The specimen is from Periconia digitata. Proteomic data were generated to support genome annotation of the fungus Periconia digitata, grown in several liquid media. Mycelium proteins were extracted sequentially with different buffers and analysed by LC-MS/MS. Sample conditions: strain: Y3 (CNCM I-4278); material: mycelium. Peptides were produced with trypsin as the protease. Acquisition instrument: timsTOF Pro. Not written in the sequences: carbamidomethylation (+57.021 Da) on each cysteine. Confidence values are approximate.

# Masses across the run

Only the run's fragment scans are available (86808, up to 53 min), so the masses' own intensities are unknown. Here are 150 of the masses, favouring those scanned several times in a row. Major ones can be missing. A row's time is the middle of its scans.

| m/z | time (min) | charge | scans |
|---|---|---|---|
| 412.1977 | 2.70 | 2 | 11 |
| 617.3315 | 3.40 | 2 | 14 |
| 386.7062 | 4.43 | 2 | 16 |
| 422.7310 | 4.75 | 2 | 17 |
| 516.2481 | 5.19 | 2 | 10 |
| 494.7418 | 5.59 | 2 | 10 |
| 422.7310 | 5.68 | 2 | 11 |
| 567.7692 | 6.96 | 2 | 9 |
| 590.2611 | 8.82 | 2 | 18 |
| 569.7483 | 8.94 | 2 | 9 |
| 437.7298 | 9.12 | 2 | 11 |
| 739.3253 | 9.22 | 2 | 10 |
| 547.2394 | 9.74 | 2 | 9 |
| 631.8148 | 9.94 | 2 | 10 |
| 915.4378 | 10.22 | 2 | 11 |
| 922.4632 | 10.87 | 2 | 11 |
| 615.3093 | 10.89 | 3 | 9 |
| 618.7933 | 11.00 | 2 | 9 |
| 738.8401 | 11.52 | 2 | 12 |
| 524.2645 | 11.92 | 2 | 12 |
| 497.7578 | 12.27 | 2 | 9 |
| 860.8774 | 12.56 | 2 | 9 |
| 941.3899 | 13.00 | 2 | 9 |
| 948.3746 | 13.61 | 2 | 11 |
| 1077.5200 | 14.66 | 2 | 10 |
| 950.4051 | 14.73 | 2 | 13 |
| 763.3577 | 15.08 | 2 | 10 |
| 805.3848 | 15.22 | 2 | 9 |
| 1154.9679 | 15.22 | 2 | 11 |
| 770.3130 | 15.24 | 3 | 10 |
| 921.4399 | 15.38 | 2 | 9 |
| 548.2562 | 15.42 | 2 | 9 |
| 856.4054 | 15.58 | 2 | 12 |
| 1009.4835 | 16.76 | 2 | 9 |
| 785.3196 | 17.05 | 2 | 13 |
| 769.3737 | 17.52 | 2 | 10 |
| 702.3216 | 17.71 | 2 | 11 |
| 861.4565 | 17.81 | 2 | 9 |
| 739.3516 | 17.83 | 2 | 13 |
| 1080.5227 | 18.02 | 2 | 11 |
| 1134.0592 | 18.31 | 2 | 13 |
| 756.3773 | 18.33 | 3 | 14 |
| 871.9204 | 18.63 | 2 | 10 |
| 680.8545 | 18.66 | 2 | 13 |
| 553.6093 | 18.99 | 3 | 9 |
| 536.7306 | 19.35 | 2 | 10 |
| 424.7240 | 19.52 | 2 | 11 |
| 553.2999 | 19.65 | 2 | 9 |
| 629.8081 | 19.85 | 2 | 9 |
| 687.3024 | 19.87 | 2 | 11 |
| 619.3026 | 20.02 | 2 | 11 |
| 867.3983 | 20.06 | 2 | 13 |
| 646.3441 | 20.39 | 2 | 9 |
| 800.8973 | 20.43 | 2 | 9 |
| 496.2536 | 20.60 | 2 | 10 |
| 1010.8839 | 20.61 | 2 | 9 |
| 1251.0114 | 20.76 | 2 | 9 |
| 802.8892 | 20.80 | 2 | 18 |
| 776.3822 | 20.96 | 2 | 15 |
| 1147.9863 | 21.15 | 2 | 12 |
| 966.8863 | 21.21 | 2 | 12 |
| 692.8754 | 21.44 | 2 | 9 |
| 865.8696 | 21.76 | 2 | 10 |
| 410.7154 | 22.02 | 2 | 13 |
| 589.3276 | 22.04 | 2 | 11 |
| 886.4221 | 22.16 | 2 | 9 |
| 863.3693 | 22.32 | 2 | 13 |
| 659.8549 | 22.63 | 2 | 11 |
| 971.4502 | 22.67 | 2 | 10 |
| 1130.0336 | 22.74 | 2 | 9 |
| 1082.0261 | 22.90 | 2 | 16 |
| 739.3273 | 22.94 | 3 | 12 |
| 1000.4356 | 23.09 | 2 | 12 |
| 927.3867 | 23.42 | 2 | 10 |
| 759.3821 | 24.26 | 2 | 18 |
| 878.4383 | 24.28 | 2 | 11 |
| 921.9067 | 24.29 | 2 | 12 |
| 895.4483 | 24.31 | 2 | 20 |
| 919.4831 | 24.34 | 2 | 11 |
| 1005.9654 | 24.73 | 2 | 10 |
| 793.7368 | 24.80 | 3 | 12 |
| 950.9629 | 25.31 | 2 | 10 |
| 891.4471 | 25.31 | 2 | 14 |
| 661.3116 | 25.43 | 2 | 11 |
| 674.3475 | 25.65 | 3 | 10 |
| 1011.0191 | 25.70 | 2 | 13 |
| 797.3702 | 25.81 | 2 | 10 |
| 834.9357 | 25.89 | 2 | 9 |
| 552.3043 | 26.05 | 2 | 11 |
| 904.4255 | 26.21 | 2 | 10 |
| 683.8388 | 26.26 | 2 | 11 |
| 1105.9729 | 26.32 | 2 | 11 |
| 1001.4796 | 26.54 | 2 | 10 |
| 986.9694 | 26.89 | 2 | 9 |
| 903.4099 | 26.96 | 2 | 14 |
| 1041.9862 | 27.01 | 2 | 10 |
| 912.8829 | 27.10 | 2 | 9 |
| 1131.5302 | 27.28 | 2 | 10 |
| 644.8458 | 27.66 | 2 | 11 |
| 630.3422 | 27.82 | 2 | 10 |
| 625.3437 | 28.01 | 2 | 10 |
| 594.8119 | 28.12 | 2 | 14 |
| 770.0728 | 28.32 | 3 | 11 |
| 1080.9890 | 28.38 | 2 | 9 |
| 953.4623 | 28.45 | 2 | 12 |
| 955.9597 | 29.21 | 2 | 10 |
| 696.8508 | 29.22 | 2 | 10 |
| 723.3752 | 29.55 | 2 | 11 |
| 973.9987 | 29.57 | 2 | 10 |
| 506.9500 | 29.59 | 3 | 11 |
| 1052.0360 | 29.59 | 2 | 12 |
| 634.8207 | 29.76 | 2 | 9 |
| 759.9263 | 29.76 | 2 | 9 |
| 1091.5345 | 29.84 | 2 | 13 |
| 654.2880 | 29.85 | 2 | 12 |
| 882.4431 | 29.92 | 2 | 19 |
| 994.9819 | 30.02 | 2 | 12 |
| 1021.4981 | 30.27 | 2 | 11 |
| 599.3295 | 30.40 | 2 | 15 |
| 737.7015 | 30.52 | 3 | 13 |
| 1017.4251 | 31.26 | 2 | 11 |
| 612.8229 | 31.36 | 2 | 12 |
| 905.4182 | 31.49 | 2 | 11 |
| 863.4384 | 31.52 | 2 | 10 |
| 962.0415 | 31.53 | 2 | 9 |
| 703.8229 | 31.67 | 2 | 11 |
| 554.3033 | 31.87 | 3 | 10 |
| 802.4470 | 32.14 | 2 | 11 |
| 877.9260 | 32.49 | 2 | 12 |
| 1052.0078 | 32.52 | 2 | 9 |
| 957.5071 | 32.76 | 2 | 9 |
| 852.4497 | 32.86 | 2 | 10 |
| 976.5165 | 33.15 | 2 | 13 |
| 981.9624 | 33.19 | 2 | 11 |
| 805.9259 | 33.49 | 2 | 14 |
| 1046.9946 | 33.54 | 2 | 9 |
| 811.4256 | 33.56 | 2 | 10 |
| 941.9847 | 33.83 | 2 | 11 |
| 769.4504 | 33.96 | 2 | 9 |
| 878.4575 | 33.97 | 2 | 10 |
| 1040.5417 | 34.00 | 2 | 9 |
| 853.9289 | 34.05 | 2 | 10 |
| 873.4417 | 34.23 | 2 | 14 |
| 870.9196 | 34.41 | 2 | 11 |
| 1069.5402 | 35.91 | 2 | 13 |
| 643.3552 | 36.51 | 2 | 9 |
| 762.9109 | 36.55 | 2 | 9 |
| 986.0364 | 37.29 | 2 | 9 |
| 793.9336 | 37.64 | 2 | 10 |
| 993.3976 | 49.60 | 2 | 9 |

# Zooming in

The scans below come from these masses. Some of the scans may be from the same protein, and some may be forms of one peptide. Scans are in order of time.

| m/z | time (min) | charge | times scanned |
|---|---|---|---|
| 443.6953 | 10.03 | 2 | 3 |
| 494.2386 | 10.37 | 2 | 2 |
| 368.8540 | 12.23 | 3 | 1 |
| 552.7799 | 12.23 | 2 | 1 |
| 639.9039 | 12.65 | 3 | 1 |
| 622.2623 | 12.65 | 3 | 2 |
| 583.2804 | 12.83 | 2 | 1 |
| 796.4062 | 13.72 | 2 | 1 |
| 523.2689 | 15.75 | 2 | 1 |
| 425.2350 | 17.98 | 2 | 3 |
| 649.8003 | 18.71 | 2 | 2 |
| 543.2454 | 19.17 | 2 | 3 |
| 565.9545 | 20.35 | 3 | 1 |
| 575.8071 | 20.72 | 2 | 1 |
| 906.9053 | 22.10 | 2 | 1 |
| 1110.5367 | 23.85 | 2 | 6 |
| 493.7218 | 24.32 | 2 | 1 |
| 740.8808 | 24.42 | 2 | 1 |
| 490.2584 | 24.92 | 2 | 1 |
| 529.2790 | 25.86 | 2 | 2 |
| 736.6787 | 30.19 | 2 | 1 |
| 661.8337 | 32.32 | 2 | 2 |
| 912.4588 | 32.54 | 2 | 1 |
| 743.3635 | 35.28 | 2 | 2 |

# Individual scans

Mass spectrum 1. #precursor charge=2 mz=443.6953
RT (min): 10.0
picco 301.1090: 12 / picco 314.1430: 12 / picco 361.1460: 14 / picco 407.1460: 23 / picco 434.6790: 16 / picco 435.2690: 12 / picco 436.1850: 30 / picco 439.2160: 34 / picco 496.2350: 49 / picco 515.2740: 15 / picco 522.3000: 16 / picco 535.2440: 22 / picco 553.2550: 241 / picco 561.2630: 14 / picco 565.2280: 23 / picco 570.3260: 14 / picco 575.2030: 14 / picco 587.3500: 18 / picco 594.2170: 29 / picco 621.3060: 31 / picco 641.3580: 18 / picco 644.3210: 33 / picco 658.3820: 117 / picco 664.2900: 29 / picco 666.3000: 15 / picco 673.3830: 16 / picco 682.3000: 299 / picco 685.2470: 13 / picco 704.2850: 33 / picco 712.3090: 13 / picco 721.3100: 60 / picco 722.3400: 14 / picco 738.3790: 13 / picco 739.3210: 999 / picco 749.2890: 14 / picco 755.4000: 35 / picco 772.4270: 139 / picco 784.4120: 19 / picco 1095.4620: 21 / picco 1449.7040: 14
Candidate peptides:
  FGEGGYEK (99%)
From: Uncharacterized protein (PDIGIT_LOCUS9324, A0A9W4XWL7)
Assignments:
y7 739.3210
y6 682.3000
y5 553.2550
y7-H2O 721.3100
y4 496.2350
y3 439.2160
y6-H2O 664.2900
y5-H2O 535.2440

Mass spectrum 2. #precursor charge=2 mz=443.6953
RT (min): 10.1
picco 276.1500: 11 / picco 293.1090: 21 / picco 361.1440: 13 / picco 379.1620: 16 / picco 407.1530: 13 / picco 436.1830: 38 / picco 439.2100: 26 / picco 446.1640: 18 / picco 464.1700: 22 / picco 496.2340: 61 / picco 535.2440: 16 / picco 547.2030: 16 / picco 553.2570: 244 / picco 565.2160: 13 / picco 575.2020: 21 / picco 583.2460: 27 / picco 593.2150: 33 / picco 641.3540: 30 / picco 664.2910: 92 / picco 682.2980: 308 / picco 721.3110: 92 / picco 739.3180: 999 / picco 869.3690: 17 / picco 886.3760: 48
The same precursor as scan 1 and at about the same time. Shared peaks include scan 1's y3, y4, y5, y6 and y7.
Candidate peptides:
  FGEGGYEK (99%)
From: Uncharacterized protein (PDIGIT_LOCUS9324, A0A9W4XWL7)
Assignments:
y7 739.3180
y6 682.2980
y5 553.2570
y6-H2O 664.2910
y7-H2O 721.3110
y4 496.2340
y3 439.2100
int YE 293.1090
y5-H2O 535.2440
int EGGY 407.1530
y2 276.1500

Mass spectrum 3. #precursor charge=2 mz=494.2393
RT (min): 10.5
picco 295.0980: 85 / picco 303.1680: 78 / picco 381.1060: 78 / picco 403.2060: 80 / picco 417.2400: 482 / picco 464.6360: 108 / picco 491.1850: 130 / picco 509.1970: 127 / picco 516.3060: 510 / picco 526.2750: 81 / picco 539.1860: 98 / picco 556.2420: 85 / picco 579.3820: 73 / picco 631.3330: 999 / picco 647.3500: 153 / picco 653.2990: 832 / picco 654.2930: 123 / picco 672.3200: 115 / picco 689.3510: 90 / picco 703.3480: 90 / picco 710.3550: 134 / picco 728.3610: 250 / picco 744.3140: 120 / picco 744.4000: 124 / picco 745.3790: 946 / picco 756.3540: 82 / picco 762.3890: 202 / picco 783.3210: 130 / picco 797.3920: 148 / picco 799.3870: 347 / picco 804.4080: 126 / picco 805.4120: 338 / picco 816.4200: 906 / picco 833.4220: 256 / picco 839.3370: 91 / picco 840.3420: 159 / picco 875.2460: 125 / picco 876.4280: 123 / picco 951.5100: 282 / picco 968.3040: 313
Candidate peptides:
  GNANDVELR (95%)
From: Uncharacterized protein (PDIGIT_LOCUS11986, A0A9W4UMS8)
Assignments:
y5 631.3330
y6 745.3790
y7 816.4200
y4 516.3060
y3 417.2400
y7-NH3 799.3870
y6-NH3 728.3610

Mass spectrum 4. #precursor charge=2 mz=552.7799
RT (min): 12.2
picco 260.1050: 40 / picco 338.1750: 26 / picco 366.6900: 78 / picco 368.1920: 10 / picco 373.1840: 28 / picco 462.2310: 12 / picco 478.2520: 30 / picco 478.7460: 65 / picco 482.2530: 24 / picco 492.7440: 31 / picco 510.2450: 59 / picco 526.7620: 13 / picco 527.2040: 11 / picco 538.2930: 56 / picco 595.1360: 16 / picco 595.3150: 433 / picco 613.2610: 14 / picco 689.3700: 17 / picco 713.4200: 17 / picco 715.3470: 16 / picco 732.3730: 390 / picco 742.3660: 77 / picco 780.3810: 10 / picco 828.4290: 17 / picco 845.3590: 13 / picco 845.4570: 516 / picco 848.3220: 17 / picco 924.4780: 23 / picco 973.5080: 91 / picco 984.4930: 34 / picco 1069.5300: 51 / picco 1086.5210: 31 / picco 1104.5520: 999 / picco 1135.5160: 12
Candidate peptides:
  MQLHGSIYR (99%)
From: Uncharacterized protein (PDIGIT_LOCUS11986, A0A9W4UMS8)
Assignments:
precursor 1104.5520
y7 845.4570
y5 595.3150
y6 732.3730
y8 973.5080
y6++ 366.6900
y8-NH3++ 478.7460
b4 510.2450
y4 538.2930
b2 260.1050
y8-H2O++ 478.2520
b3 373.1840
a4 482.2530
y7-NH3 828.4290
y6-NH3 715.3470

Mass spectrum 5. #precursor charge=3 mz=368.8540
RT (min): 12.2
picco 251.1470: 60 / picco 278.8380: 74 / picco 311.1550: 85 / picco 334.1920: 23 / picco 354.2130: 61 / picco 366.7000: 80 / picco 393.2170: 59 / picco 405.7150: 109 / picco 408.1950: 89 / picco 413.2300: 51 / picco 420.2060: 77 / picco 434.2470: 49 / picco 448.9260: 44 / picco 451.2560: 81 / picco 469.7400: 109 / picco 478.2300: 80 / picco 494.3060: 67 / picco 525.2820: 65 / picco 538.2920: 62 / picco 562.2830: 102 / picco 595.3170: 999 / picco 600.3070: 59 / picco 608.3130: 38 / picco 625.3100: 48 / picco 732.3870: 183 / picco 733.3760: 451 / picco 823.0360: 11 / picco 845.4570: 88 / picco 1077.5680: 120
Same neutral mass as scan 4, at another charge and at about the same time. Shared peaks include scan 4's y4, y5, y6, y6++ and y7.
Candidate peptides:
  MQLHGSIYR (99%)
From: Uncharacterized protein (PDIGIT_LOCUS11986, A0A9W4UMS8)
Assignments:
y5 595.3170
y6 732.3870
y7 845.4570
y6++ 366.7000
y4 538.2920
int LH 251.1470
y3-NH3 434.2470

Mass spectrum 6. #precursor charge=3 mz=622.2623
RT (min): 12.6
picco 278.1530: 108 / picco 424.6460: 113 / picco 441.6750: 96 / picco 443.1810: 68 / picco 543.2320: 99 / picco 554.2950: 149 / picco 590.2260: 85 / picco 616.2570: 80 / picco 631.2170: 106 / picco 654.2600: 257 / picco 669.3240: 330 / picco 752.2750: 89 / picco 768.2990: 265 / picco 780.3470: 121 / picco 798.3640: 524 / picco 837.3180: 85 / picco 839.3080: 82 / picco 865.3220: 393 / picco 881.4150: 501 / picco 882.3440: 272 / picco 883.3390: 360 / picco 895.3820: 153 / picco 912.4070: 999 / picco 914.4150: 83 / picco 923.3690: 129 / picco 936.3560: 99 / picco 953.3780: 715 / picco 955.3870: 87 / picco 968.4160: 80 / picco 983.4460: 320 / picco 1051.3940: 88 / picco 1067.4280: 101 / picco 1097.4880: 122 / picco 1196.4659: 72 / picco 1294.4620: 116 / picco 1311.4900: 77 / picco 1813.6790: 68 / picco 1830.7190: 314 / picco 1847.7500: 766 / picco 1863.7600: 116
Candidate peptides:
  IHDCQNNANEDIYMK (99%)
From: Importin subunit alpha (PDIGIT_LOCUS14396, A0A9W4UVN4)
Assignments:
y7 912.4070
b8 953.3780
y6 798.3640
b7-NH3 865.3220
y5 669.3240
y8 983.4460
b7 882.3440
b6 768.2990
b5 654.2600
y7-NH3 895.3820
y4 554.2950
y9 1097.4880
y6-H2O 780.3470
b11-NH3 1294.4620
y2 278.1530
b9 1067.4280
b8-NH3 936.3560
b7++ 441.6750
b10-NH3++ 590.2260
precursor-H2O+++ 616.2570
b11 1311.4900
b10 1196.4659

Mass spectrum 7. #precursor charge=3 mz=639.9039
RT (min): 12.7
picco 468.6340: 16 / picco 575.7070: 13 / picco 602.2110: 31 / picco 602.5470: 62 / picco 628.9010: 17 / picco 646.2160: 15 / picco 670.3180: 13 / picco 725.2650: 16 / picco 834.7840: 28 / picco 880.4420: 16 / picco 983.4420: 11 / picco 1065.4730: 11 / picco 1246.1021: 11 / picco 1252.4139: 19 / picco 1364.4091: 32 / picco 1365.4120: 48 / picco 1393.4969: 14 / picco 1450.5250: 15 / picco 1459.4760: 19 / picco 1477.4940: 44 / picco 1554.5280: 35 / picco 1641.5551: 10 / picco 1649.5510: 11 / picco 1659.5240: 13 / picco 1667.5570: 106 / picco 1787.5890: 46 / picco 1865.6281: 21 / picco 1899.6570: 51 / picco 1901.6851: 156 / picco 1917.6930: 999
Candidate peptides:
  IHDCQNNANEDIYMK with an iron(III) ion in place of three protons (+52.911 Da) (unlocalised) (40%)
From: Importin subunit alpha (PDIGIT_LOCUS14396, A0A9W4UVN4), if the peptide is right
Assignments:
y13 1667.5570
y14+++ 13C 602.5470
b11 13C 1365.4120
y14-NH3 1787.5890
b12 1477.4940
b11 1364.4091
y14+++ 602.2110
b12-H2O 1459.4760
y9++ 575.7070
y13-H2O 1649.5510

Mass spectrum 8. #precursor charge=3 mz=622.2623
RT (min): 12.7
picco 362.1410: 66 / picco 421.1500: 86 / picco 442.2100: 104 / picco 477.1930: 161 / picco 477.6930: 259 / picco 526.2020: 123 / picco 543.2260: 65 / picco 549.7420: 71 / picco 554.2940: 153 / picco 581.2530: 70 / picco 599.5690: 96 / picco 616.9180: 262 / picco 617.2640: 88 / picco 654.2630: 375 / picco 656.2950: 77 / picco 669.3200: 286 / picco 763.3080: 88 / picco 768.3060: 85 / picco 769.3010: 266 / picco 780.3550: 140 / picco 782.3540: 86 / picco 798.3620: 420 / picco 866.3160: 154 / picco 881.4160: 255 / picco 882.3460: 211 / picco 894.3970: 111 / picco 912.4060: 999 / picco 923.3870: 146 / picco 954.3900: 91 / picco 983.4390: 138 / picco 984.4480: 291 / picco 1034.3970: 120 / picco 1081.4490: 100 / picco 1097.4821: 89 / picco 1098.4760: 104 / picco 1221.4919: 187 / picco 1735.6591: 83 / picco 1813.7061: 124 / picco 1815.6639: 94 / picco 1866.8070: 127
The same precursor as scan 6 and at about the same time. The peaks in common include scan 6's b6, b7, y4, y5, y6, y7, y8 and y9.
Candidate peptides:
  IHDCQNNANEDIYMK (99%)
From: Importin subunit alpha (PDIGIT_LOCUS14396, A0A9W4UVN4)
Assignments:
y7 912.4060
y6 798.3620
b5 654.2630
y5 669.3200
b7 882.3460
b8++ 477.1930
y4 554.2940
y6-H2O 780.3550
y8 983.4390
b4 526.2020
y7-H2O 894.3970
y9 13C 1098.4760
y9 1097.4821
b6 768.3060

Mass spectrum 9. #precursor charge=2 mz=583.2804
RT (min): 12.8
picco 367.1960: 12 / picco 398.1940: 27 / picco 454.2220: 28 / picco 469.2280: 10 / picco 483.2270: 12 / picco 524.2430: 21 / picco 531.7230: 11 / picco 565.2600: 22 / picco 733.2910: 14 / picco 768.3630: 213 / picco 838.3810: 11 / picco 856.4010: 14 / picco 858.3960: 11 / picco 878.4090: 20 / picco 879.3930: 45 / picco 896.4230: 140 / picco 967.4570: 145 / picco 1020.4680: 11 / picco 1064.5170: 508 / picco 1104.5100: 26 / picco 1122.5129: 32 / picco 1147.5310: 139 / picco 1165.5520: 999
Candidate peptides:
  TPAQWQSGYK (99%)
From: H/ACA ribonucleoprotein complex subunit CBF5 (PDIGIT_LOCUS6414, A0A9W4UBW5)
Assignments:
precursor 1165.5520
y9 1064.5170
y6 768.3630
y8 967.4570
y7 896.4230
y7-NH3 879.3930
y4 454.2220
y5-NH3 565.2600
y9-NH3++ 524.2430
y7-H2O 878.4090
b8 856.4010
y3 367.1960
b8-H2O 838.3810

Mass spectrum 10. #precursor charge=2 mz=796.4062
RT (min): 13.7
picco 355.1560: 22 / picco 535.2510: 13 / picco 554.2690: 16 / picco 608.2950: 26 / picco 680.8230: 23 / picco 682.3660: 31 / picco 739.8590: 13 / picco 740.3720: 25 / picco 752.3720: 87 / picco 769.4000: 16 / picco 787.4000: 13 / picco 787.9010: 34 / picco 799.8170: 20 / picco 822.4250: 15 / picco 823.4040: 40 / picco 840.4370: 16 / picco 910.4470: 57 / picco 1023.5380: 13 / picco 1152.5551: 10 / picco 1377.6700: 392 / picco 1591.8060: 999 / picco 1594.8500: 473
Candidate peptides:
  LTPEQLSAPTHQNR (99%)
From: S-adenosyl-L-methionine-dependent methyltransferase (PDIGIT_LOCUS13568, A0A9W4USM3)
Assignments:
precursor 1591.8060
y12 1377.6700
y6 752.3720
y8 910.4470
y7 823.4040
precursor-NH3++ 787.9010
b6 682.3660
y12-NH3++ 680.8230
int PEQ 355.1560
b7 769.4000
b8 840.4370
y4 554.2690
b8-H2O 822.4250
y9 1023.5380
y13++ 739.8590
precursor-H2O++ 787.4000

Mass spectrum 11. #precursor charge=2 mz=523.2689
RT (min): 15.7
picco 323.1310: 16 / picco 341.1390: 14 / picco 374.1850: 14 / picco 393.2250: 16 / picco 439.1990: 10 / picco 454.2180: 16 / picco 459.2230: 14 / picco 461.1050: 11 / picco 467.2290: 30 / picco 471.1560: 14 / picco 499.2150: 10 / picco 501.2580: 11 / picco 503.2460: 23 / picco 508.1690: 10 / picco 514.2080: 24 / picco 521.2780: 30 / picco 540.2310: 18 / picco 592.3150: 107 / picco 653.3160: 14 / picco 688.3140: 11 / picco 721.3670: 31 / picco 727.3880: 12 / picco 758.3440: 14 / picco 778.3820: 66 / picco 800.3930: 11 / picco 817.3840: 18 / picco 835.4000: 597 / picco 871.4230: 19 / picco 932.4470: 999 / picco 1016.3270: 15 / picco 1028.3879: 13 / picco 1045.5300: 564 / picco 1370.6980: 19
Candidate peptides:
  LPGGEAQFAR (99%)
From: H/ACA ribonucleoprotein complex subunit CBF5 (PDIGIT_LOCUS6414, A0A9W4UBW5)
Assignments:
y9 932.4470
y8 835.4000
precursor 1045.5300
y5 592.3150
y7 778.3820
y6 721.3670
y4 521.2780
b9 871.4230
y8-H2O 817.3840
y3 393.2250
b5 454.2180
b7 653.3160
b8 800.3930

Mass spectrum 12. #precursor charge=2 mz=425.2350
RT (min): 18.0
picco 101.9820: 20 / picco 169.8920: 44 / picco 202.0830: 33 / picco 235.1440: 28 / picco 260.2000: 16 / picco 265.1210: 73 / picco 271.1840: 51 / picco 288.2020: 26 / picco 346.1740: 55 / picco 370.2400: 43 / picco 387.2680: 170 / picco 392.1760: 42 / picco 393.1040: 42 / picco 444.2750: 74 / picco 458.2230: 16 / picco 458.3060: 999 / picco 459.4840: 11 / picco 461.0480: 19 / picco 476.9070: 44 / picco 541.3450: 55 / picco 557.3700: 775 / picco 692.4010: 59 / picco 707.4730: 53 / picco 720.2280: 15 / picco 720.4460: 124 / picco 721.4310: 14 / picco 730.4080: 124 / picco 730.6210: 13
Candidate peptides:
  EYVAVIR (90%)
From: H/ACA ribonucleoprotein complex subunit CBF5 (PDIGIT_LOCUS6414, A0A9W4UBW5)
Assignments:
y4 458.3060
y5 557.3700
y3 387.2680
y6 720.4460
a2 265.1210
y3-NH3 370.2400
b3 392.1760
y2 288.2020

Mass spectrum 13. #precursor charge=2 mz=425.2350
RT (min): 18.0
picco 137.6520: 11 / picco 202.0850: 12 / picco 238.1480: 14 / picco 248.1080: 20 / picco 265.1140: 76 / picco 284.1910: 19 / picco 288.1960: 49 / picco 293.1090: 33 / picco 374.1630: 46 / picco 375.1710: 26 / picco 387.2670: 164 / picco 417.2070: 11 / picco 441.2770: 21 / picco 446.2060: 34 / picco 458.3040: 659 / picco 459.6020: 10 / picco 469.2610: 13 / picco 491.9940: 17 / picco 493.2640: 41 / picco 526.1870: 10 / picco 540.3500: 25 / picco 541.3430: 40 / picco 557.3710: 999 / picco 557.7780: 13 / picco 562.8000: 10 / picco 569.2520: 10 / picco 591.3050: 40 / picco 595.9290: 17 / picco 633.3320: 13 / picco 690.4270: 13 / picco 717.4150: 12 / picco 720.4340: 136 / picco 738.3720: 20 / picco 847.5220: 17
Same precursor as scan 12 and at about the same time. The peaks in common include scan 12's y3, y4, y5 and y6.
Candidate peptides:
  EYVAVIR (90%)
From: H/ACA ribonucleoprotein complex subunit CBF5 (PDIGIT_LOCUS6414, A0A9W4UBW5)
Assignments:
y5 557.3710
y4 458.3040
y3 387.2670
y6 720.4340
a2 265.1140
b3-H2O 374.1630
b2 293.1090
y5-NH3 540.3500
y4-NH3 441.2770

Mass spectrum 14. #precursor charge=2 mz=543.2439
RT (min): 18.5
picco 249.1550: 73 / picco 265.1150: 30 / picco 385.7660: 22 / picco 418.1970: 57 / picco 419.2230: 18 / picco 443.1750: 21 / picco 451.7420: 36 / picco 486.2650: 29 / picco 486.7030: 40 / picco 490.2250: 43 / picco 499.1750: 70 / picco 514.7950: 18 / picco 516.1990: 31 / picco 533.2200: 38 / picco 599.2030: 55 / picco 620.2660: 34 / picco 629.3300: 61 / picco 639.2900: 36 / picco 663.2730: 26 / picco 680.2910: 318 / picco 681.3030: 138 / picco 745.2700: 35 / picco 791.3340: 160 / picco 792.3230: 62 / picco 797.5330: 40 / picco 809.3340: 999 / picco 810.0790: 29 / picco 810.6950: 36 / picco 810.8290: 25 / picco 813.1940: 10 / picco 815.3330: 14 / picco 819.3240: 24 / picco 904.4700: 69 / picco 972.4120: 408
Candidate peptides:
  LYEFDNER (99%)
From: H/ACA ribonucleoprotein complex subunit CBF5 (PDIGIT_LOCUS6414, A0A9W4UBW5)
Assignments:
y6 809.3340
y7 972.4120
y5 680.2910
y6-H2O 791.3340
a2 249.1550
y6-NH3 792.3230
y3 418.1970
y7++ 486.7030
y4 533.2200
y4-NH3 516.1990
y5-NH3 663.2730

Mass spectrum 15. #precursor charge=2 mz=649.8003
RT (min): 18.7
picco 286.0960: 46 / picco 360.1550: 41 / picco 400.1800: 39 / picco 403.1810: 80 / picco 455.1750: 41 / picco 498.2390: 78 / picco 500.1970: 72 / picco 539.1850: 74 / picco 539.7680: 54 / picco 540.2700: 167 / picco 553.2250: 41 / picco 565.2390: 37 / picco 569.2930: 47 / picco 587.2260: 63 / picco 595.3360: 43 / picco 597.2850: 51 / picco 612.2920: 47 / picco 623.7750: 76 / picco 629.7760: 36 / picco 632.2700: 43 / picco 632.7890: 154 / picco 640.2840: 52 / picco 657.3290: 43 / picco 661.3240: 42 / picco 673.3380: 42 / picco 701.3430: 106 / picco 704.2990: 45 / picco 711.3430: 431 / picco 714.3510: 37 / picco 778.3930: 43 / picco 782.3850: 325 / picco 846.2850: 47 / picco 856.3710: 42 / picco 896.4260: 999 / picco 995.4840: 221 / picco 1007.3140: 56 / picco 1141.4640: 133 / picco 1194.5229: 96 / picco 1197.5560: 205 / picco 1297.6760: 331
Candidate peptides:
  DSTVNAICYGAK (90%)
From: H/ACA ribonucleoprotein complex subunit CBF5 (PDIGIT_LOCUS6414, A0A9W4UBW5)
Assignments:
y8 896.4260
y6 711.3430
y7 782.3850
y9 995.4840
b7 701.3430
b4 403.1810
b5-NH3 500.1970
y10-H2O++ 539.7680

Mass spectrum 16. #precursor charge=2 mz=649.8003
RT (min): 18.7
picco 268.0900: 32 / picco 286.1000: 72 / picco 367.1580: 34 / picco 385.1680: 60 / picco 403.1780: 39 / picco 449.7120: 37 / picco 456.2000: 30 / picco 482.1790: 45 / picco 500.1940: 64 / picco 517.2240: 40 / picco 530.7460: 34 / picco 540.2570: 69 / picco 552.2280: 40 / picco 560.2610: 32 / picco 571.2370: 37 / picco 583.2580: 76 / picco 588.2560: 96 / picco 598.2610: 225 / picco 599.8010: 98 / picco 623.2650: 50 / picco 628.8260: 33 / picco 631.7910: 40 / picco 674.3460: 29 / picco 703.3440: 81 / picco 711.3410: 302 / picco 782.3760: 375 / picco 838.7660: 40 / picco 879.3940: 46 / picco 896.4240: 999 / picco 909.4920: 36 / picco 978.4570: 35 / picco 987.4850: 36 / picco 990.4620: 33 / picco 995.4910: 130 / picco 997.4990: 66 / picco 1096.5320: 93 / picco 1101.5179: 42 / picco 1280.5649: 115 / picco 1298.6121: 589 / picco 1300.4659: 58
Same precursor as scan 15 and at about the same time. Shared peaks include scan 15's b4, y6, y7, y8 and y9.
Candidate peptides:
  DSTVNAICYGAK (99%)
From: H/ACA ribonucleoprotein complex subunit CBF5 (PDIGIT_LOCUS6414, A0A9W4UBW5)
Assignments:
y8 896.4240
y7 782.3760
y6 711.3410
y5 598.2610
y9 995.4910
b6 588.2560
y10 1096.5320
b3-H2O 286.1000
y10-NH3++ 540.2570
b5-NH3 500.1940
b4-H2O 385.1680
y8-NH3 879.3940
b5 517.2240
b4 403.1780
b6-NH3 571.2370
y9-NH3 978.4570
a6 560.2610

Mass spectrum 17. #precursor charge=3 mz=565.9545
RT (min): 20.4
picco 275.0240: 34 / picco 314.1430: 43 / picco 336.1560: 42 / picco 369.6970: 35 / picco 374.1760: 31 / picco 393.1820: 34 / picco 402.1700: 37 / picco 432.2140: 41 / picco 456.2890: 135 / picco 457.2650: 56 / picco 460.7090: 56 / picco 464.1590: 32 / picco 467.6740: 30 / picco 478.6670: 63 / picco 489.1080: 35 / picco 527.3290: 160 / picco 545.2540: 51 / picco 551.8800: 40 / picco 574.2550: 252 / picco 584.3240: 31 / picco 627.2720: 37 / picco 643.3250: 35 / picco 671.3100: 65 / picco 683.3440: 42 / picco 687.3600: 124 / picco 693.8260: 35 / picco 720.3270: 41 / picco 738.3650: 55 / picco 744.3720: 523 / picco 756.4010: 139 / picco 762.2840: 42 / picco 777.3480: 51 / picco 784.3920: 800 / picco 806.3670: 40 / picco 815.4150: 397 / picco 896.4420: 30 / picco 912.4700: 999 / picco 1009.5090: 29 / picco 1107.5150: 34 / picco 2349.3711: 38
Candidate peptides:
  TAHYTPIPAGCAPLAR (98%)
From: H/ACA ribonucleoprotein complex subunit CBF5 (PDIGIT_LOCUS6414, A0A9W4UBW5)
Assignments:
y9 912.4700
b7 784.3920
y7 744.3720
y8 815.4150
b5 574.2550
y5 527.3290
a7 756.4010
y4 456.2890
y6 687.3600
b6 671.3100
b6++ 336.1560
b8-H2O++ 432.2140
b10 1009.5090

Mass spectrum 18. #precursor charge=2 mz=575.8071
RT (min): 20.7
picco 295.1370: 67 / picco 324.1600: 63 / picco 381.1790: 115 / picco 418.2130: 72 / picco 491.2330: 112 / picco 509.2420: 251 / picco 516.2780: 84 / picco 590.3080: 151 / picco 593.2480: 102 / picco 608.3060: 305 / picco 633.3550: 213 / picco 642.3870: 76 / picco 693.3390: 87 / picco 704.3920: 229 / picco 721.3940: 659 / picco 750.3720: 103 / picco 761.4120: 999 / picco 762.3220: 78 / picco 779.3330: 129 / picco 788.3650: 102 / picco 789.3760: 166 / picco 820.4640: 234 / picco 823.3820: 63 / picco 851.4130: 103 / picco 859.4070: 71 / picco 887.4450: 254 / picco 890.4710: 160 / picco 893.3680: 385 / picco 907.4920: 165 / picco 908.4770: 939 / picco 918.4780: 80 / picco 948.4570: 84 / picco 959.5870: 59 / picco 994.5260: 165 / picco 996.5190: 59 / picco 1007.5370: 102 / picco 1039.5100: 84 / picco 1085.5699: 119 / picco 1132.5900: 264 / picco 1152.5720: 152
Candidate peptides:
  GVSSVIVGAGPAH (99%)
From: Uncharacterized protein (PDIGIT_LOCUS11986, A0A9W4UMS8)
Assignments:
y8 721.3940
y7 608.3060
y6 509.2420
y9 820.4640
y10 907.4920
y11 994.5260
y3 324.1600

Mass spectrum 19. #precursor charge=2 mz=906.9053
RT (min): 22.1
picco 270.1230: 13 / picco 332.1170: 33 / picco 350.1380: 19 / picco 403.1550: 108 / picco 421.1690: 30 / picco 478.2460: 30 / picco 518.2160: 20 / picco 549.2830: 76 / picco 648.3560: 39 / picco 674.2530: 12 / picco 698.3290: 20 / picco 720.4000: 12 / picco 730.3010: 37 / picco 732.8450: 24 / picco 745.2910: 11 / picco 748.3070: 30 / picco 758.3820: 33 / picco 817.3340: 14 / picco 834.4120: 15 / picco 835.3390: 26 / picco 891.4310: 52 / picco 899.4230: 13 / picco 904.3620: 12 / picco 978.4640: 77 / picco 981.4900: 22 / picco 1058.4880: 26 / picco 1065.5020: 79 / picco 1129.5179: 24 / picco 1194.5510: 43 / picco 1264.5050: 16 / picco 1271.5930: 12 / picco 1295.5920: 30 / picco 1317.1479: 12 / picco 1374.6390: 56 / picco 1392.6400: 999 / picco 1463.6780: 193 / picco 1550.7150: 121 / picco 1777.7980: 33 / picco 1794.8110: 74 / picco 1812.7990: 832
Candidate peptides:
  DFSAPTESSGDAVAETTK (99%)
From: H/ACA ribonucleoprotein complex subunit CBF5 (PDIGIT_LOCUS6414, A0A9W4UBW5)
Assignments:
y14 1392.6400
precursor 1812.7990
y15 1463.6780
y16 1550.7150
b4-H2O 403.1550
y11 1065.5020
y10 978.4640
y5 549.2830
y14-H2O 1374.6390
y9 891.4310
y12 1194.5510
y6 648.3560
b7-H2O 730.3010
b3-H2O 332.1170
b7 748.3070
b4 421.1690
y13 1295.5920
y4 478.2460
b8 835.3390
b5 518.2160
b3 350.1380
b13 1264.5050
y8 834.4120
b8-H2O 817.3340
b9-H2O 904.3620

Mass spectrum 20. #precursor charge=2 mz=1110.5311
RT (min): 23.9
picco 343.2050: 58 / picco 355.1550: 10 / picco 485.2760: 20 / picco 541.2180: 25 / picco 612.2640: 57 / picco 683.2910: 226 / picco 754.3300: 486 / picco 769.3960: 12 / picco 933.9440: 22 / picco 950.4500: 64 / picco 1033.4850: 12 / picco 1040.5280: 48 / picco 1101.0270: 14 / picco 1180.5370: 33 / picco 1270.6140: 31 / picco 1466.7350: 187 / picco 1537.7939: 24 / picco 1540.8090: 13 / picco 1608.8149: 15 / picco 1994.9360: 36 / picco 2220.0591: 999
Candidate peptides:
  MGEDLHALWGAAVAGKHDEGR (60%)
From: Sulfatase-modifying factor enzyme-like domain-containing protein (PDIGIT_LOCUS3898, A0A9W4U9H5), if the peptide is right
Assignments:
precursor 2220.0591
b7 754.3300
b6 683.2910
y14 1466.7350
y15 1537.7939
y15++ 769.3960

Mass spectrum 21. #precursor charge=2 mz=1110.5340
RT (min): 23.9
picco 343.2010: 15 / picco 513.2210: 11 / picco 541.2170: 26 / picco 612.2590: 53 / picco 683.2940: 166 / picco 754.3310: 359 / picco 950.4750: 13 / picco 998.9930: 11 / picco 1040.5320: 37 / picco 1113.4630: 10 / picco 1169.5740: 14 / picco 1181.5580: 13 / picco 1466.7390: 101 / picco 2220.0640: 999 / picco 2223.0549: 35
Candidate peptides:
  MGEDLHALWGAAVAGKHDEGR (55%)
From: Sulfatase-modifying factor enzyme-like domain-containing protein (PDIGIT_LOCUS3898, A0A9W4U9H5), if the peptide is right
Assignments:
precursor 2220.0640
b7 754.3310
b6 683.2940
y14 1466.7390
b11 1181.5580
y9-H2O 950.4750

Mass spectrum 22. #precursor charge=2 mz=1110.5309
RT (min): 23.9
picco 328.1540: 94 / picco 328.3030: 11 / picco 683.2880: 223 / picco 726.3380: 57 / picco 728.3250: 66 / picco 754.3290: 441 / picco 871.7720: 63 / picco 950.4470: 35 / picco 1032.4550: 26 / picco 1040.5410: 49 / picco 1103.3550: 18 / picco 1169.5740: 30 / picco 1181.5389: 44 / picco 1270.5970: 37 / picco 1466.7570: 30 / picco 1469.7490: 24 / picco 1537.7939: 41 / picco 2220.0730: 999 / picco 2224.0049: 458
Candidate peptides:
  MGEDLHALWGAAVAGKHDEGR (60%)
From: Sulfatase-modifying factor enzyme-like domain-containing protein (PDIGIT_LOCUS3898, A0A9W4U9H5), if the peptide is right
Assignments:
precursor 2220.0730
b7 754.3290
b6 683.2880
b11 1181.5389
y15 1537.7939
y14 1466.7570

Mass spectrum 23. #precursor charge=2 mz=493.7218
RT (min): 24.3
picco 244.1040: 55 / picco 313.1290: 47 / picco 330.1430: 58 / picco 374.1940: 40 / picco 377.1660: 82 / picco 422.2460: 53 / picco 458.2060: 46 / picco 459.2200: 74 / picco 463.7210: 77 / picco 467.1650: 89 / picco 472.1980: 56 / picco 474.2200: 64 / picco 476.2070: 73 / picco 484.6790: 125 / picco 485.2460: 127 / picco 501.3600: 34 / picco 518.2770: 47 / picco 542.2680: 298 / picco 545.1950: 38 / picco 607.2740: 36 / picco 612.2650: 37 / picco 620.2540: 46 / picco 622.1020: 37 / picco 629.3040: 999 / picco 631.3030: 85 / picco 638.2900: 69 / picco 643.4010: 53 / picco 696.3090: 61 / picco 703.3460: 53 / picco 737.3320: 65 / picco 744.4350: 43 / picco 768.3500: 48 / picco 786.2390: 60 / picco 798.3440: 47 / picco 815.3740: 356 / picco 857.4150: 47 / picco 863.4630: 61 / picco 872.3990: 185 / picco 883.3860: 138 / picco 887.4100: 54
Candidate peptides:
  NGWSGYFR (99%)
From: Uncharacterized protein (PDIGIT_LOCUS11986, A0A9W4UMS8)
Assignments:
y5 629.3040
y6 815.3740
y4 542.2680
y7 872.3990
y3 485.2460
int GW 244.1040
y6-NH3 798.3440
y5-NH3 612.2650

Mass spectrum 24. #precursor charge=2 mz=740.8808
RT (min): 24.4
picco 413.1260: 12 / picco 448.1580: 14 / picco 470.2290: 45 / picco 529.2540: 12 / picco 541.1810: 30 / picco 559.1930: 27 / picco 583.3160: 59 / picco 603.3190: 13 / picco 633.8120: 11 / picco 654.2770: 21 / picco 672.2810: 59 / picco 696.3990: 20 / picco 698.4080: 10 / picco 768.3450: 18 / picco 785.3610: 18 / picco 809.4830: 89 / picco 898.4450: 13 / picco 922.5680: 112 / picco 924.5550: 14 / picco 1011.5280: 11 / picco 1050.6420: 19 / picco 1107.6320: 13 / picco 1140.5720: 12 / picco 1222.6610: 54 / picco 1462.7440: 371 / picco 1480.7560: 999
Candidate peptides:
  EEDGQILLLEHGK (99%)
From: S-adenosyl-L-methionine-dependent methyltransferase (PDIGIT_LOCUS13568, A0A9W4USM3)
Assignments:
precursor 1480.7560
y8 922.5680
y7 809.4830
b6 672.2810
y5 583.3160
y11 1222.6610
y4 470.2290
b5-H2O 541.1810
b5 559.1930
b6-H2O 654.2770
y6 696.3990
b7 785.3610
b7-NH3 768.3450
y11-NH3++ 603.3190
b8 898.4450
y10 1107.6320
b4-H2O 413.1260
b10 1140.5720
b9 1011.5280

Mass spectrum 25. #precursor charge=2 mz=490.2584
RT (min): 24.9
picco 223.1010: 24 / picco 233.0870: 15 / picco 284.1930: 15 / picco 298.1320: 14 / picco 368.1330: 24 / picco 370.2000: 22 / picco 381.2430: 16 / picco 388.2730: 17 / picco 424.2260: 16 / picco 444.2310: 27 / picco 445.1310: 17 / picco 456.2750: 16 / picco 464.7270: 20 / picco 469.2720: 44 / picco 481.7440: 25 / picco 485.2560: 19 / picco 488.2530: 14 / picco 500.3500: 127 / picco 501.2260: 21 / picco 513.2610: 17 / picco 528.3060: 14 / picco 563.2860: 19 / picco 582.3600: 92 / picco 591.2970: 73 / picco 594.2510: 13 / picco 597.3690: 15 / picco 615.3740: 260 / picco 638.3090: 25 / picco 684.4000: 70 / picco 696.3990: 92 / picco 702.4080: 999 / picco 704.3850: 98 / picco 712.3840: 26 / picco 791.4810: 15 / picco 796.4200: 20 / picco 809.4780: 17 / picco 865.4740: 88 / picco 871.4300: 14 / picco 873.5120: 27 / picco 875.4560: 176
Candidate peptides:
  NYSDLLVR (99%)
From: H/ACA ribonucleoprotein complex subunit CBF5 (PDIGIT_LOCUS6414, A0A9W4UBW5)
Assignments:
y6 702.4080
y5 615.3740
y4 500.3500
y7 865.4740
y6-H2O 684.4000
precursor-NH3++ 481.7440
y5-H2O 597.3690

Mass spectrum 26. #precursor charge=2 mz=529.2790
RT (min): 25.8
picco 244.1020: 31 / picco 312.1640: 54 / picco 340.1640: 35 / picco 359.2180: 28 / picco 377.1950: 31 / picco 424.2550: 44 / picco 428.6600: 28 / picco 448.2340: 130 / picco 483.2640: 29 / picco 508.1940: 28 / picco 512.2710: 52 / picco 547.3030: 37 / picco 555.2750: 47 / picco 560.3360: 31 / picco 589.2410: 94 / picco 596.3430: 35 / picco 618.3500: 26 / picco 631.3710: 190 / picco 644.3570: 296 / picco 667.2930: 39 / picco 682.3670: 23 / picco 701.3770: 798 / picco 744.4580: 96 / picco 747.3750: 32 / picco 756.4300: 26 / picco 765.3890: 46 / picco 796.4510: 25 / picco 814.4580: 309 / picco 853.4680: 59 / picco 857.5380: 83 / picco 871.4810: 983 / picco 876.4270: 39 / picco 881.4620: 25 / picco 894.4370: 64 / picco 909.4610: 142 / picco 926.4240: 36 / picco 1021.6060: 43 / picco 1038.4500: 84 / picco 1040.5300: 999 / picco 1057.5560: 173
Candidate peptides:
  WGLGPVATEK (99%)
From: H/ACA ribonucleoprotein complex subunit CBF5 (PDIGIT_LOCUS6414, A0A9W4UBW5)
Assignments:
y9 871.4810
y7 701.3770
y8 814.4580
y6 644.3570
precursor 1057.5560
y4 448.2340
y9-H2O 853.4680
y5 547.3030
y8-H2O 796.4510

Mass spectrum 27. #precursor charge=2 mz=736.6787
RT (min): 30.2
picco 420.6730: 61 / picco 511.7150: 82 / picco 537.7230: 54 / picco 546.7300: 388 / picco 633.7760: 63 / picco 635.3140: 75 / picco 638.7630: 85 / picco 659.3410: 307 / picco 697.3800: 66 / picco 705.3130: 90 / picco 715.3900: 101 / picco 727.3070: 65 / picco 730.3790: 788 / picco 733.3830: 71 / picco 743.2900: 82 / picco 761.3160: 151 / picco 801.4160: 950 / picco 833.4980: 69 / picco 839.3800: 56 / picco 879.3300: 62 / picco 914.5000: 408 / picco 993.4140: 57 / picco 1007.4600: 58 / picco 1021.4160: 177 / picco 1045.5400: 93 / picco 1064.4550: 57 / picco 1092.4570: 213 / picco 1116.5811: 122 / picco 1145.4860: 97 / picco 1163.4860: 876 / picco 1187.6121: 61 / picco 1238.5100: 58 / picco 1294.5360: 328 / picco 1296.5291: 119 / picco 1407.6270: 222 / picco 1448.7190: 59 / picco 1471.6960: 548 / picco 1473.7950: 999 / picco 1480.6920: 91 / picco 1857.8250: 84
Candidate peptides: no reliable match
Part of the spectrum fits: ADRDESSPYAAMLAAQDVAAR [z=3] - y7 730.3790, y8 801.4160, y9 914.5000, b9 1021.4160, y10 1045.5400, b10 1092.4570, y11 1116.5811, y12 1187.6121, b12 1294.5360, b13 1407.6270

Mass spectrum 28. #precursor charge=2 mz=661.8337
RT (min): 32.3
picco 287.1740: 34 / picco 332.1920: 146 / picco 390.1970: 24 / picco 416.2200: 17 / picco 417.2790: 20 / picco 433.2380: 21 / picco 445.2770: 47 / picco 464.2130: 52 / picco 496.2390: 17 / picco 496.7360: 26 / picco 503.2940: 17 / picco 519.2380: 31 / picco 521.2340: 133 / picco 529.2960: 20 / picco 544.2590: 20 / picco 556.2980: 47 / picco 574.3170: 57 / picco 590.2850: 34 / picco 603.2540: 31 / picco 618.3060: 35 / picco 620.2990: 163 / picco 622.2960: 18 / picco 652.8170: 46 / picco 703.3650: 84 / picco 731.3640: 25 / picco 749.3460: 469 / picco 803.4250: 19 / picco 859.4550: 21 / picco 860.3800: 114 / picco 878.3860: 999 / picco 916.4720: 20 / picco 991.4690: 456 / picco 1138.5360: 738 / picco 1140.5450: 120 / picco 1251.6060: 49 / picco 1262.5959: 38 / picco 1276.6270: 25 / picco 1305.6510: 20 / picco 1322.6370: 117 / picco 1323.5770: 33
Candidate peptides:
  ALFIEEVGGMEK (99%)
From: Importin subunit alpha (PDIGIT_LOCUS14396, A0A9W4UVN4)
Assignments:
y8 878.3860
y10 1138.5360
y7 749.3460
y9 991.4690
y6 620.2990
b3 332.1920
y5 521.2340
y8-H2O 860.3800
b6 703.3650
b5 574.3170
y4 464.2130
y11 1251.6060
b4 445.2770
precursor-H2O++ 652.8170
int FIEE 519.2380
int FIE 390.1970
b8 859.4550
b9 916.4720
y9++ 496.2390

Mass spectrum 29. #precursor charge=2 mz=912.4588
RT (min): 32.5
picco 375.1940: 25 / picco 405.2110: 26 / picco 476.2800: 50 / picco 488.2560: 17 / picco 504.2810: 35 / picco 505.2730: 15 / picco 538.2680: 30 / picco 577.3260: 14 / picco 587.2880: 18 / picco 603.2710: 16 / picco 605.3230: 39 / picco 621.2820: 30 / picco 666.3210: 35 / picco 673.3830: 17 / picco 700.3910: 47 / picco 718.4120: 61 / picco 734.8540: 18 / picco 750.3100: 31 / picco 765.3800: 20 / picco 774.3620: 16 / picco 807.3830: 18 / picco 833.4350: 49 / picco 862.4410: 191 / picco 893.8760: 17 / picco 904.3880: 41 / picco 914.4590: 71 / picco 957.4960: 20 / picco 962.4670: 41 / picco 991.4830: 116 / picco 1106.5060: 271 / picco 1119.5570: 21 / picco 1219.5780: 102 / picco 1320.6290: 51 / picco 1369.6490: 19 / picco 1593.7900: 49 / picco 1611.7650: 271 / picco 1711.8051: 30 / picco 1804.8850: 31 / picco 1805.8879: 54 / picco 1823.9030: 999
Candidate peptides: none found

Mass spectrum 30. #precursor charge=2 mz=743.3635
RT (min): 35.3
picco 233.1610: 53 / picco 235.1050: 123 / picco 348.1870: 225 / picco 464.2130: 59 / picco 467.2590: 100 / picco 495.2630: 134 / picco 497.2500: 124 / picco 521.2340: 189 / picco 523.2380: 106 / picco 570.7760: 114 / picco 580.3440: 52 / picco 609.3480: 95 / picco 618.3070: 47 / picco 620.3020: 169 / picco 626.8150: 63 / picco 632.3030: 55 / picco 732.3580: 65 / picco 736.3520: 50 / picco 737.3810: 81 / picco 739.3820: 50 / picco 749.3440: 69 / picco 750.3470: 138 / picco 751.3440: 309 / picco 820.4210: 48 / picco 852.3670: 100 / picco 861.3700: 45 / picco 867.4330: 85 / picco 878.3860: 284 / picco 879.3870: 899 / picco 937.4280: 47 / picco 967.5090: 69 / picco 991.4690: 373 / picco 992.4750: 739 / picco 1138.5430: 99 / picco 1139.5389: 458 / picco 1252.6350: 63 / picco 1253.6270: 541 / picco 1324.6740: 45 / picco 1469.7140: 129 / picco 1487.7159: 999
Relative to scan 28, the neutral mass is about 163.06 Da heavier. Shared peaks include scan 28's y4, y5, y6, y7, y8, y9 and y10. Moved by the same mass: scan 28's b5 to 737.3810 (b6 here).
Candidate peptides:
  YALFIEEVGGMEK (99%)
From: Importin subunit alpha (PDIGIT_LOCUS14396, A0A9W4UVN4)
Assignments:
y9 991.4690
y8 878.3860
b3 348.1870
y5 521.2340
y6 620.3020
b2 235.1050
y10 1138.5430
b6 737.3810
y7 749.3440
y4 464.2130

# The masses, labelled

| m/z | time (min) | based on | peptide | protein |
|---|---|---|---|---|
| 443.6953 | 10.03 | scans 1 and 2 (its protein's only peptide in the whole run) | FGEGGYEK | Uncharacterized protein (A0A9W4XWL7) (rests on one peptide) |
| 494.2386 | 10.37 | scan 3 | GNANDVELR | Uncharacterized protein (A0A9W4UMS8) |
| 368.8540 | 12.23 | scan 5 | MQLHGSIYR | Uncharacterized protein (A0A9W4UMS8) |
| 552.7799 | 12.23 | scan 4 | MQLHGSIYR | Uncharacterized protein (A0A9W4UMS8) |
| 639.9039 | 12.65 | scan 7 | IHDCQNNANEDIYMK, carrying an iron(III) ion in place of three protons (+52.911 Da) at an undetermined site (only a guess) | Importin subunit alpha (A0A9W4UVN4), if the peptide is right |
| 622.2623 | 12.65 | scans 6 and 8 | IHDCQNNANEDIYMK | Importin subunit alpha (A0A9W4UVN4) |
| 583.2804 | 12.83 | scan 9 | TPAQWQSGYK | H/ACA ribonucleoprotein complex subunit CBF5 (A0A9W4UBW5) |
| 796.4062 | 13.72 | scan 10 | LTPEQLSAPTHQNR | S-adenosyl-L-methionine-dependent methyltransferase (A0A9W4USM3) |
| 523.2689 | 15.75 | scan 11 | LPGGEAQFAR | H/ACA ribonucleoprotein complex subunit CBF5 (A0A9W4UBW5) |
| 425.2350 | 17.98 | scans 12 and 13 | EYVAVIR | H/ACA ribonucleoprotein complex subunit CBF5 (A0A9W4UBW5) |
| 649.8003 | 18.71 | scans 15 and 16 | DSTVNAICYGAK | H/ACA ribonucleoprotein complex subunit CBF5 (A0A9W4UBW5) |
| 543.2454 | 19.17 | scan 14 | LYEFDNER | H/ACA ribonucleoprotein complex subunit CBF5 (A0A9W4UBW5) |
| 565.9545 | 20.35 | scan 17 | TAHYTPIPAGCAPLAR | H/ACA ribonucleoprotein complex subunit CBF5 (A0A9W4UBW5) |
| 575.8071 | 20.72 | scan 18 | GVSSVIVGAGPAH | Uncharacterized protein (A0A9W4UMS8) |
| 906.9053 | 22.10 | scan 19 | DFSAPTESSGDAVAETTK | H/ACA ribonucleoprotein complex subunit CBF5 (A0A9W4UBW5) |
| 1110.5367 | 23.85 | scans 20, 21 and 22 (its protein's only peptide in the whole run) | MGEDLHALWGAAVAGKHDEGR (uncertain) | Sulfatase-modifying factor enzyme-like domain-containing protein (A0A9W4U9H5), if the peptide is right (rests on one peptide) |
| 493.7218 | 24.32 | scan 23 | NGWSGYFR | Uncharacterized protein (A0A9W4UMS8) |
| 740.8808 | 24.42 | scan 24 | EEDGQILLLEHGK | S-adenosyl-L-methionine-dependent methyltransferase (A0A9W4USM3) |
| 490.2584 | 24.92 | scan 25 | NYSDLLVR | H/ACA ribonucleoprotein complex subunit CBF5 (A0A9W4UBW5) |
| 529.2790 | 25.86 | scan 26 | WGLGPVATEK | H/ACA ribonucleoprotein complex subunit CBF5 (A0A9W4UBW5) |
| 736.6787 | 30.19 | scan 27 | not assigned | - |
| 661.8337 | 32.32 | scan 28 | ALFIEEVGGMEK | Importin subunit alpha (A0A9W4UVN4) |
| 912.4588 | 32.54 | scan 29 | not assigned | - |
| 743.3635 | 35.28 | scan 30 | YALFIEEVGGMEK | Importin subunit alpha (A0A9W4UVN4) |

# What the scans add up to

- Scans 3, 4, 5, 18 and 23: 4 peptides of Uncharacterized protein (PDIGIT_LOCUS11986, A0A9W4UMS8). These scans cover residues 155-167, 221-229, 316-324 and 340-347 of its 384 residues.
- Scans 6, 8, 28 and 30: 3 peptides of Importin subunit alpha (PDIGIT_LOCUS14396, A0A9W4UVN4). These scans cover residues 469-496 of its 552 residues. Scan 7 may belong here too.
- Scans 9, 11, 12, 13, 14, 15, 16, 17, 19, 25 and 26: 9 peptides of H/ACA ribonucleoprotein complex subunit CBF5 (PDIGIT_LOCUS6414, A0A9W4UBW5). These scans cover residues 33-56, 127-133, 138-147, 180-187, 279-290, 356-365 and 384-411 of its 493 residues.
- Scans 10 and 24: 2 peptides of S-adenosyl-L-methionine-dependent methyltransferase (PDIGIT_LOCUS13568, A0A9W4USM3). These scans cover residues 84-97 and 278-290 of its 379 residues.